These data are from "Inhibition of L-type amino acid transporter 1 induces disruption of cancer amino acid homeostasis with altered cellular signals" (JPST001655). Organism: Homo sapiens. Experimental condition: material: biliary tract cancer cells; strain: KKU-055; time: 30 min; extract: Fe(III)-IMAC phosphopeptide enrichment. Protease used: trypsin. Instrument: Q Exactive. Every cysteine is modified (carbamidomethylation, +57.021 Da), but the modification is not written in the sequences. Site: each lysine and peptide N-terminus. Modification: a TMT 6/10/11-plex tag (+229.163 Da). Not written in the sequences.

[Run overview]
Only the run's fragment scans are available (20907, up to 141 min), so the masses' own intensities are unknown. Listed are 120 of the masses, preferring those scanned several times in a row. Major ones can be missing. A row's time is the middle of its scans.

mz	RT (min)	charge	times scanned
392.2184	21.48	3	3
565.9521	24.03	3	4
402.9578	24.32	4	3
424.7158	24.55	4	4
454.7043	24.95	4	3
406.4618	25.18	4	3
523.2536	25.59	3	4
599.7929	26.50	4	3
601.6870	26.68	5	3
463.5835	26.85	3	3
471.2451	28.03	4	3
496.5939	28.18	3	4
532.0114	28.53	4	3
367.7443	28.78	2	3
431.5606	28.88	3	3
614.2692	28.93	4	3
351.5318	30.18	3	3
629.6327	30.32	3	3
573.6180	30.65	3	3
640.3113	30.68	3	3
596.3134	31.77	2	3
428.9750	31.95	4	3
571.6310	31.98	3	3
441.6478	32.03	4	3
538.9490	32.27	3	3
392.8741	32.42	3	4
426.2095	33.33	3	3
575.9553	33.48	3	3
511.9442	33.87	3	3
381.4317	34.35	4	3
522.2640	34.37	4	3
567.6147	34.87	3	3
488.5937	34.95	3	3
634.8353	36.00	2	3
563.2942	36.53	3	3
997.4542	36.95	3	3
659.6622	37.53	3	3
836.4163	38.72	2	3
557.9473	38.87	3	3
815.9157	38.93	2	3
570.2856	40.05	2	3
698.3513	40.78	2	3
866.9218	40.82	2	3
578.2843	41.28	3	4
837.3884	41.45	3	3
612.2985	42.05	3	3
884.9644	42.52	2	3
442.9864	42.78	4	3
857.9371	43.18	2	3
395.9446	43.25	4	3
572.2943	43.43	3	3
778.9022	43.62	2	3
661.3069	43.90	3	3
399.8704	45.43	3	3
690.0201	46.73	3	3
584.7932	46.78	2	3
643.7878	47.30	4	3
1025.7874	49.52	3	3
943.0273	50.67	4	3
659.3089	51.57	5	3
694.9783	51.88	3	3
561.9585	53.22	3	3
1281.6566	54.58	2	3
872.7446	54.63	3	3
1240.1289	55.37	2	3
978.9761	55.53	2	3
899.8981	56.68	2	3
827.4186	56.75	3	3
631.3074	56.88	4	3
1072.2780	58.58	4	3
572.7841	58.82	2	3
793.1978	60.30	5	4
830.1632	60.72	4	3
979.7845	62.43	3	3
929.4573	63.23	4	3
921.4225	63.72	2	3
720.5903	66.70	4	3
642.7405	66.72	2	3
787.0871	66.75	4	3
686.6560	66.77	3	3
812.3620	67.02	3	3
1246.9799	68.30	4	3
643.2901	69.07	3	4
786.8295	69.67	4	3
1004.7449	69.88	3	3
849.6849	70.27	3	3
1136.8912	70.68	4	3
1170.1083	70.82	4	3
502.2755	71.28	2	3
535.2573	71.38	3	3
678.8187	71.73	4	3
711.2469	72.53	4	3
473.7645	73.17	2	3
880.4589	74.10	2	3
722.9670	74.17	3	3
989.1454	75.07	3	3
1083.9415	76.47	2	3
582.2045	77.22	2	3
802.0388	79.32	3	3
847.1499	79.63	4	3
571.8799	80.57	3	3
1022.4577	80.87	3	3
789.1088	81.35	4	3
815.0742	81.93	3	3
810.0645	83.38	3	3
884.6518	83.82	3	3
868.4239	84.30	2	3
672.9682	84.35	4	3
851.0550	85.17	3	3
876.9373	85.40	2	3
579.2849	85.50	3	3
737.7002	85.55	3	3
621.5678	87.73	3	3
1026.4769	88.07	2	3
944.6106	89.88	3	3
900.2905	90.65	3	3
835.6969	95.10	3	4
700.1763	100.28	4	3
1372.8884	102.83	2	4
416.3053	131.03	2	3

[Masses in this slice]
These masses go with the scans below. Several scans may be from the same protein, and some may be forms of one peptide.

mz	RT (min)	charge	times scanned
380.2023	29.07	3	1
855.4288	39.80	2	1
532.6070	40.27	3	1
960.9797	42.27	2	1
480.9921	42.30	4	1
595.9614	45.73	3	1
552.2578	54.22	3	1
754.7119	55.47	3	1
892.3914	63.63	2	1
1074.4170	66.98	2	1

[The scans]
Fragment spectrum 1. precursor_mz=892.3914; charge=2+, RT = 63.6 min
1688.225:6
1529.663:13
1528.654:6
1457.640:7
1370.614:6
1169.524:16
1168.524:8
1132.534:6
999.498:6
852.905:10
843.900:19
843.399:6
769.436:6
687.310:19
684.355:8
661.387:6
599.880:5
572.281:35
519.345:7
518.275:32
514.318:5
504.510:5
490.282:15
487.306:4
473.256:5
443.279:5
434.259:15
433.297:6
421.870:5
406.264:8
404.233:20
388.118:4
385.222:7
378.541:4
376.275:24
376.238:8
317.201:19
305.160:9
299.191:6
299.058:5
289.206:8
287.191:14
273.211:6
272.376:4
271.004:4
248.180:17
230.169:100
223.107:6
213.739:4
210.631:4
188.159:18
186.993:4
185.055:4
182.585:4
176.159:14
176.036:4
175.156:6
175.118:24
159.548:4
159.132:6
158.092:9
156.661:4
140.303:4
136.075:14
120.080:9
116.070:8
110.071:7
Marked peaks: {"y1+ +R": 175.12, "y4+ +SYF": 572.28, "y5+ +D": 687.31, "b1+ +S": 317.20, "b2+ +S": 404.23, "b3+ +N": 518.28, "y1-NH3+": 158.09, "y2-NH3+": 305.16, "y10-H3PO4+": 1168.52, "b5-H3PO4+": 684.36, "b8-H3PO4+": 999.50, "a1+": 289.21, "a2+": 376.24, "a3+": 490.28, "precursor-H3PO4++": 843.40, "imm. F": 120.08, "imm. Y": 136.08, "cleaved tag": 230.17}
Candidate sequences: {"SSNPS(ph)ISDDSYFR": "more likely than not", "SSNPSIS(ph)DDSYFR": "less likely"}
These differ only in where the modification sits.
Source protein: SURP and G-patch domain-containing protein 2 (SUGP2, Q8IX01)

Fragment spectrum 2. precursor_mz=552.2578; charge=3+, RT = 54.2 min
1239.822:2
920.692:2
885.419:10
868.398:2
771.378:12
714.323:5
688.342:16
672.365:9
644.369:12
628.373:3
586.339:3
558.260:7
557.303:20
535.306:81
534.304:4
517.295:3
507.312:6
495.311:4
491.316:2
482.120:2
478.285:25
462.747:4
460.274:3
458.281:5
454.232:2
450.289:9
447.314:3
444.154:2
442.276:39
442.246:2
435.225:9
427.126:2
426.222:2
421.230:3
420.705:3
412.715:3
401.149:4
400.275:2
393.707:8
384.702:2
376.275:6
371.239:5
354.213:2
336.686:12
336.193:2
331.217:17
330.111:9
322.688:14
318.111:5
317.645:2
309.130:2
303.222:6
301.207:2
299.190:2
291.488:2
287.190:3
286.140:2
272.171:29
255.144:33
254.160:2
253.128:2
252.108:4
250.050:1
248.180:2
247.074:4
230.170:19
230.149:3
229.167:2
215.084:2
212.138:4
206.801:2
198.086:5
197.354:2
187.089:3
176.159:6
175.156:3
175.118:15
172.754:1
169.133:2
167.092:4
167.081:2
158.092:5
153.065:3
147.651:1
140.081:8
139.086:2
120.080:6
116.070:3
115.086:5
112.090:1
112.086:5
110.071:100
Marked peaks: {"y1+ +R": 175.12, "y2+ +P": 272.17, "y3+ +V": 371.24, "y4+ +A": 442.28, "y5+ +D": 557.30, "y6+ +M": 688.34, "b1+ +T": 331.22, "b2+ +F": 478.29, "b3+ +G": 535.31, "b4+ +H": 672.37, "b4++": 336.69, "b5++ +N": 393.71, "y1-NH3+": 158.09, "y2-H2O+": 254.16, "y2-NH3+": 255.14, "y3-NH3+": 354.21, "y7-H3PO4+": 771.38, "y8-H3PO4+": 885.42, "b2-H2O+": 460.27, "b3-H2O+": 517.30, "b5-H2O++": 384.70, "b6-H3PO4++": 435.23, "b8-H3PO4++": 558.26, "a1+": 303.22, "a2+": 450.29, "a3+": 507.31, "a4+": 644.37, "internal MD": 247.07, "internal HN": 252.11, "internal DAV": 286.14, "internal GHN": 309.13, "internal MDA": 318.11, "imm. H": 110.07, "imm. R-NH3": 112.09, "imm. F": 120.08, "cleaved tag": 230.17}
Candidate sequences: {"TFGHNT(ph)MDAVPR": "almost certain"}
Source protein: Solute carrier family 12 member 2 (SLC12A2, P55011)

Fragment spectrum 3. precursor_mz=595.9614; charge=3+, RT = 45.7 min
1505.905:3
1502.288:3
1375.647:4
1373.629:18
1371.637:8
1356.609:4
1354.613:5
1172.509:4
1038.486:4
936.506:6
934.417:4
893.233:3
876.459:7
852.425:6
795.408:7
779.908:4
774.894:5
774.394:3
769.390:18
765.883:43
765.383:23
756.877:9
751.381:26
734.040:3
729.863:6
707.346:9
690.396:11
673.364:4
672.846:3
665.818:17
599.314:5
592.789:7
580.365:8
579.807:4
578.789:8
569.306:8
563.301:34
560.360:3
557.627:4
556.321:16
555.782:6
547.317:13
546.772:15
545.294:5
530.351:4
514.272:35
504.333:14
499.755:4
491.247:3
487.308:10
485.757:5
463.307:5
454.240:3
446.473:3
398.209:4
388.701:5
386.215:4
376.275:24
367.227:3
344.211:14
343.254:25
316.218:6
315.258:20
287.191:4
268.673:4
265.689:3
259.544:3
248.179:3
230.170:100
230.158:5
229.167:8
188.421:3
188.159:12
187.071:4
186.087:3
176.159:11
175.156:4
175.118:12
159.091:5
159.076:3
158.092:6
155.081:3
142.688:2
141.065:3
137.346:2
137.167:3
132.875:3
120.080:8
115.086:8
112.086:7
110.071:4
Marked peaks: {"y1+ +K": 376.28, "y2+ +Q": 504.33, "y4+ +GE": 690.40, "y6+ +GE": 876.46, "y8++ +GR": 545.29, "b1+ +N": 344.21, "y2-NH3+": 487.31, "y4-NH3+": 673.36, "y9-H3PO4++": 579.81, "y10-H3PO4++": 672.85, "b3-H3PO4+": 599.31, "b7-H3PO4++": 499.76, "b9-H3PO4++": 592.79, "a1+": 316.22, "precursor-H3PO4+++": 563.30, "imm. R-NH3": 112.09, "imm. W": 159.09, "cleaved tag": 230.17}
Candidate sequences: {"NWS(ph)GRGEGEQK": "highly likely"}
Source protein: Telomerase-binding protein EST1A (SMG6, Q86US8)

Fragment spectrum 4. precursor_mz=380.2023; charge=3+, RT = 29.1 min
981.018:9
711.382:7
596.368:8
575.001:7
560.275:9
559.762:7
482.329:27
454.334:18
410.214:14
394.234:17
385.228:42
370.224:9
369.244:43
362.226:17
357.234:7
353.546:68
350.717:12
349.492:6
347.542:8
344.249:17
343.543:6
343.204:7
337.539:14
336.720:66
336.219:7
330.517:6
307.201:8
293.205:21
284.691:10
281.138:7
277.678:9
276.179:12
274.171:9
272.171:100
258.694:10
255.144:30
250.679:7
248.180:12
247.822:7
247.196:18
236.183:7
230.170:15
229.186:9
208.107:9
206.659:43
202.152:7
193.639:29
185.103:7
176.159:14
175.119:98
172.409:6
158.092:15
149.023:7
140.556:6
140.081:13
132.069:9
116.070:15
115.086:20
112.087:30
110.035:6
Marked peaks: {"y1+ +R": 175.12, "y2+ +P": 272.17, "b1++ +R": 193.64, "b3++ +LN": 307.20, "b4++ +S": 350.72, "y1-NH3+": 158.09, "y2-NH3+": 255.14, "b2-NH3+": 482.33, "b3-NH3+": 596.37, "b5-H3PO4++": 385.23, "precursor-H3PO4+++": 347.54, "imm. R-NH3": 112.09, "cleaved tag": 230.17}
Candidate sequences: {"RLNSS(ph)PR": "almost certain"}
Source protein: Ribosomal protein S6 kinase beta-2 (RPS6KB2, Q9UBS0)

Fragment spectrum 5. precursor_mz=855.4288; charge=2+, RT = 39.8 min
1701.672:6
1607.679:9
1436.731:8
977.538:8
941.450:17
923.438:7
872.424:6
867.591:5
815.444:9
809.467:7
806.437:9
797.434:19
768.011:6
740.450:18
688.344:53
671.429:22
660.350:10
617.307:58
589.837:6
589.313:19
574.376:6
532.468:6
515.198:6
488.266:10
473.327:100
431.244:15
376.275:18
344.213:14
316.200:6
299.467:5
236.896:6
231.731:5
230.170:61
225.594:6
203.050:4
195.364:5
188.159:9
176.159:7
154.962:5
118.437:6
Marked peaks: {"y1+ +K": 376.28, "y2+ +P": 473.33, "y3+ +T": 574.38, "y4+ +P": 671.43, "b1+ +N": 344.21, "b2+ +S": 431.24, "b3+ +G": 488.27, "b4+ +E": 617.31, "b5+ +A": 688.34, "b7+ +PS": 872.42, "y5-H3PO4+": 740.45, "b8-H3PO4+": 941.45, "a4+": 589.31, "a5+": 660.35, "precursor-H3PO4++": 806.44, "cleaved tag": 230.17}
Candidate sequences: {"NSGEAPSS(ph)PTPK": "almost certain"}
Source protein: DNA ligase 3 (LIG3, P49916)

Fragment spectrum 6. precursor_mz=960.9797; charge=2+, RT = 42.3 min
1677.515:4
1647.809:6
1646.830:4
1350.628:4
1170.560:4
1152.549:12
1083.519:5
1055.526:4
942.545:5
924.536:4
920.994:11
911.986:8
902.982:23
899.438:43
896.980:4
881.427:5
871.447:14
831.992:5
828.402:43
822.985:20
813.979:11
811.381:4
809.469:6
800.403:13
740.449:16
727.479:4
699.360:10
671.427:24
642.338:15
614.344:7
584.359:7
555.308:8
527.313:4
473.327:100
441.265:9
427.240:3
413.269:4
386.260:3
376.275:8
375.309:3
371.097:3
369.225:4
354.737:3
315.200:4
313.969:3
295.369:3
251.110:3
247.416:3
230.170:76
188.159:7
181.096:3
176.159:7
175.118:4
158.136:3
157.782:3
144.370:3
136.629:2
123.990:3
Against scan 5, the neutral mass is about 211.10 Da heavier. Recurring here: scan 5's y1+, y2+ and y4+. Shifted by that mass: scan 5's b1+ to 555.31 (b3+ here), b2+ to 642.34 (b4+ here), b3+ to 699.36 (b5+ here), b4+ to 828.40 (b6+ here), b5+ to 899.44 (b7+ here).
Marked peaks: {"y1+ +K": 376.28, "y2+ +P": 473.33, "y4+ +PT": 671.43, "b2+ +PN": 441.27, "b3+ +N": 555.31, "b4+ +S": 642.34, "b5+ +G": 699.36, "b6+ +E": 828.40, "b7+ +A": 899.44, "b9+ +PS": 1083.52, "y5-H3PO4+": 740.45, "y7-H3PO4+": 924.54, "b6-NH3+": 811.38, "b7-H2O+": 881.43, "b10-H3PO4+": 1152.55, "a2+": 413.27, "a3+": 527.31, "a4+": 614.34, "a6+": 800.40, "a7+": 871.45, "a9+": 1055.53, "precursor-H3PO4++": 911.99, "cleaved tag": 230.17}
Candidate sequences: {"PNNSGEAPSS(ph)PTPK": "highly likely", "PNNSGEAPSSPT(ph)PK": "less likely"}
These differ only in where the modification sits.
Source protein: DNA ligase 3 (LIG3, P49916)

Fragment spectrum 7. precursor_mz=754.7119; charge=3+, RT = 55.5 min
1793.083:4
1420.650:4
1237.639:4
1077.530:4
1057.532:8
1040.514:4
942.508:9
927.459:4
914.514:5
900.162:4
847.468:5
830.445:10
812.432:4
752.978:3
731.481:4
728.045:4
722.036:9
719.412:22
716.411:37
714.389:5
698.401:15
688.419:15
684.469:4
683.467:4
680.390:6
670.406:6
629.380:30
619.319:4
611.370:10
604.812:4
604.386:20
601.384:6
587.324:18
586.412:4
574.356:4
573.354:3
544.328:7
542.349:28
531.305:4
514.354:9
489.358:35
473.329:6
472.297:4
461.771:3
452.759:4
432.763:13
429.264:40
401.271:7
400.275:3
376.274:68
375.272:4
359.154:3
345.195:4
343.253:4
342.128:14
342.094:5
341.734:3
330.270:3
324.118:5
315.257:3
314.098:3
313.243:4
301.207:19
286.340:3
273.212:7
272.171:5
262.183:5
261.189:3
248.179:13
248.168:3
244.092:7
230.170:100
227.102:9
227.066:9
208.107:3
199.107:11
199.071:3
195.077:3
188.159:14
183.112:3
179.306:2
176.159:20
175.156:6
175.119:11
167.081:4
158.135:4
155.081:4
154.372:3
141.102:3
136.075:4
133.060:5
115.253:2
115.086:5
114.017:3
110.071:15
Marked peaks: {"y1+ +K": 376.27, "y2+ +I": 489.36, "y3+ +D": 604.39, "y4+ +D": 719.41, "y5+ +Q": 847.47, "y7+ +DD": 1077.53, "b1+ +A": 301.21, "b2+ +Q": 429.26, "b3+ +L": 542.35, "b4+ +S": 629.38, "b5+ +S": 716.41, "b7+ +PE": 942.51, "b8+ +D": 1057.53, "y5-NH3+": 830.45, "b4-H2O+": 611.37, "b5-H2O+": 698.40, "b8-NH3+": 1040.51, "a1+": 273.21, "a2+": 401.27, "a3+": 514.35, "a4+": 601.38, "a5+": 688.42, "a7+": 914.51, "internal PE-CO": 199.11, "internal PE": 227.10, "internal DQ": 244.09, "internal PED-H2O": 324.12, "internal PED": 342.13, "cleaved tag": 230.17}
Candidate sequences: {"AQLSSPEDQDDQDDIK": "almost certain"}
Source protein: Telomerase-binding protein EST1A (SMG6, Q86US8)

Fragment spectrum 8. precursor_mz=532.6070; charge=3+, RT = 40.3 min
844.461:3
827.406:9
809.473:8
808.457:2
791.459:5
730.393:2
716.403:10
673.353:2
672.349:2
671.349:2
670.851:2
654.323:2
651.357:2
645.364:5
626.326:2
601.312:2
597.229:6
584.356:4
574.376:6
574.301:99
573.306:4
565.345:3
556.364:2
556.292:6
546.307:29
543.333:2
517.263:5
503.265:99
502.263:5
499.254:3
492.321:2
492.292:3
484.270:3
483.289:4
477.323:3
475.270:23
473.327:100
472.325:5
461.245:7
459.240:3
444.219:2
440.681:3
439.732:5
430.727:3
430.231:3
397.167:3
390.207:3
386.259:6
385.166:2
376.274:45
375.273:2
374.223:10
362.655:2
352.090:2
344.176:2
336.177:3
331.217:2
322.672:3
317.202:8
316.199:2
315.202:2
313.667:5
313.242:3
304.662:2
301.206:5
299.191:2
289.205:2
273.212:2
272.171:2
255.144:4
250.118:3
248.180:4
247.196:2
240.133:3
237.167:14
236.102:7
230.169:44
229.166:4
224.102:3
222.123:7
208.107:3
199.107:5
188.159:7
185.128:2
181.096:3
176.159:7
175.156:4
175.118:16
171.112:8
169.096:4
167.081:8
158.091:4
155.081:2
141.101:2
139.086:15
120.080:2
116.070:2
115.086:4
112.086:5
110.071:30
Relative to scan 5, the neutral mass is about 114.04 Da lighter. Shared peaks include scan 5's y1+, y2+ and y3+. Moved by the same mass: scan 5's b2+ to 317.20 (b1+ here), b3+ to 374.22 (b2+ here), b4+ to 503.27 (b3+ here), b5+ to 574.30 (b4+ here).
Marked peaks: {"y1+ +K": 376.27, "y2+ +P": 473.33, "y2++": 237.17, "y3+ +T": 574.38, "b1+ +S": 317.20, "b2+ +G": 374.22, "b3+ +E": 503.27, "b4+ +A": 574.30, "b5+ +P": 671.35, "y3-H2O+": 556.36, "b4-H2O+": 556.29, "b7-H3PO4+": 827.41, "a1+": 289.21, "a3+": 475.27, "a4+": 546.31, "internal AP-CO": 141.10, "internal AP": 169.10, "internal PT-CO": 171.11, "internal PT-H2O": 181.10, "internal PT": 199.11, "internal PSS(ph)": 352.09, "cleaved tag": 230.17}
Candidate sequences: {"SGEAPSS(ph)PTPK": "more likely than not", "SGEAPS(ph)SPTPK": "less likely"}
These differ only in where the modification sits.
Source protein: DNA ligase 3 (LIG3, P49916)

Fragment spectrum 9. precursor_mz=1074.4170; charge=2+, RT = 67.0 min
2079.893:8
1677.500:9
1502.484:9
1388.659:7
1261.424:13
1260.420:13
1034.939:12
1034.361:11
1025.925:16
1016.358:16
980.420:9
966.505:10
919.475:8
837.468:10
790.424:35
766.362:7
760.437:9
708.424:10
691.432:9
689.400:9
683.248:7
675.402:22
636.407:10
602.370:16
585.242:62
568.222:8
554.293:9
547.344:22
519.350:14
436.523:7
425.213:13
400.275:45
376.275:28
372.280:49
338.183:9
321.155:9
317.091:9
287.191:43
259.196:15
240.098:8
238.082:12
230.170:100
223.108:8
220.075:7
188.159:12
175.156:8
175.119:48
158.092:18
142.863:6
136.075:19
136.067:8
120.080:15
Marked peaks: {"y1+ +R": 175.12, "y2+ +Y": 338.18, "y3+ +S": 425.21, "y4+ +C": 585.24, "b1+ +G": 287.19, "b2+ +L": 400.28, "b3+ +F": 547.34, "b4+ +Q": 675.40, "b5+ +D": 790.42, "b6+ +E": 919.48, "y1-NH3+": 158.09, "y2-NH3+": 321.16, "y4-NH3+": 568.22, "y5-NH3+": 683.25, "y8-H3PO4+": 1016.36, "y10-H3PO4+": 1260.42, "a1+": 259.20, "a2+": 372.28, "a3+": 519.35, "imm. F": 120.08, "imm. Y": 136.08, "cleaved tag": 230.17, "y10-H3PO4+ M+1": 1261.42}
Candidate sequences: {"GLFQDEDS(ph)CSDCSYR": "highly likely", "GLFQDEDSCS(ph)DCSYR": "less likely"}
These differ only in where the modification sits.
Source protein: SHC SH2 domain-binding protein 1 (SHCBP1, Q8NEM2)

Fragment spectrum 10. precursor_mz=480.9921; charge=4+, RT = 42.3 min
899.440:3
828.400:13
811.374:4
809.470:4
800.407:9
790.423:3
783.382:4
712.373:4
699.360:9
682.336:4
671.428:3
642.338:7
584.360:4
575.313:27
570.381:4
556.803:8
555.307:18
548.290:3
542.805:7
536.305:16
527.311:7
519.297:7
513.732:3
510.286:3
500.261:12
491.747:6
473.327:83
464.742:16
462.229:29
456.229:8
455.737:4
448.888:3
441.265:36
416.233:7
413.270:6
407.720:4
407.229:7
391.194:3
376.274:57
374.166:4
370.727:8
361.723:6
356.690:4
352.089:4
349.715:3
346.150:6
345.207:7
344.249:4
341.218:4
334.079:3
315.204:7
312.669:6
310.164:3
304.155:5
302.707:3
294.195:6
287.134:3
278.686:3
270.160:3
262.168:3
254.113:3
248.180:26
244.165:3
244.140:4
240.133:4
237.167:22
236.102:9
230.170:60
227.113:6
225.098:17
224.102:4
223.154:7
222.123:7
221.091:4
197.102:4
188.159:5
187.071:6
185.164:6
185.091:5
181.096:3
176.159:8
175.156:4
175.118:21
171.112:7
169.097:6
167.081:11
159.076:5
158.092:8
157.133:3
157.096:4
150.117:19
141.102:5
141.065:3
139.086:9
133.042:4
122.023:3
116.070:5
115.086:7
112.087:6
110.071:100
The same neutral mass as scan 6, at another charge and at about the same time. Shared peaks include that scan's b3+, b4+, b5+, b6+, b7+, y1+, y2+ and y4+.
Marked peaks: {"y1+ +K": 376.27, "y2+ +P": 473.33, "y2++": 237.17, "y4+ +PT": 671.43, "b2+ +PN": 441.27, "b3+ +N": 555.31, "b4+ +S": 642.34, "b5+ +G": 699.36, "b6+ +E": 828.40, "b7+ +A": 899.44, "y3-H2O++": 278.69, "y5-H3PO4++": 370.73, "b5-NH3+": 682.34, "b6-NH3+": 811.37, "a2+": 413.27, "a3+": 527.31, "a6+": 800.41, "internal PSS(ph)-H2O": 334.08, "internal PSS(ph)": 352.09, "cleaved tag": 230.17}
Candidate sequences: {"PNNSGEAPSS(ph)PTPK": "more likely than not", "PNNSGEAPSSPT(ph)PK": "less likely", "PNNSGEAPS(ph)SPTPK": "less likely"}
These differ only in where the modification sits.
Source protein: DNA ligase 3 (LIG3, P49916)

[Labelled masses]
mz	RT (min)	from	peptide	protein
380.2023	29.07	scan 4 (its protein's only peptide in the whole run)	RLNSS(ph)PR	RPS6KB2 (rests on one peptide)
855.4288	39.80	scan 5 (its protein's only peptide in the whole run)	NSGEAPSS(ph)PTPK	LIG3 (rests on one peptide)
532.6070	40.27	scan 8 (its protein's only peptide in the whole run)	SGEAPSS(ph)PTPK (site uncertain)	LIG3 (rests on one peptide)
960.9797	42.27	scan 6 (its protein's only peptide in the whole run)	PNNSGEAPSS(ph)PTPK (site uncertain)	LIG3 (rests on one peptide)
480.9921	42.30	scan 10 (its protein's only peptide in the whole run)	PNNSGEAPSS(ph)PTPK (site uncertain)	LIG3 (rests on one peptide)
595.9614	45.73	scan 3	NWS(ph)GRGEGEQK	SMG6
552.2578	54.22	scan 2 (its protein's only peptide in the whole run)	TFGHNT(ph)MDAVPR	SLC12A2 (rests on one peptide)
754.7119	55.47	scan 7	AQLSSPEDQDDQDDIK	SMG6
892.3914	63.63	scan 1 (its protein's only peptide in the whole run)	SSNPS(ph)ISDDSYFR (site uncertain)	SUGP2 (rests on one peptide)
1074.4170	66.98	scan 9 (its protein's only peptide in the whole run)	GLFQDEDS(ph)CSDCSYR (site uncertain)	SHCBP1 (rests on one peptide)

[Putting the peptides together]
- Scans 3 and 7: 2 peptides of Telomerase-binding protein EST1A (SMG6, Q86US8). These scans cover residues 330-340 and 996-1011 of its 1419 residues.
- Scans 5, 6, 8 and 10: 3 peptides of DNA ligase 3 (LIG3, P49916). These scans cover residues 233-246 of its 1009 residues.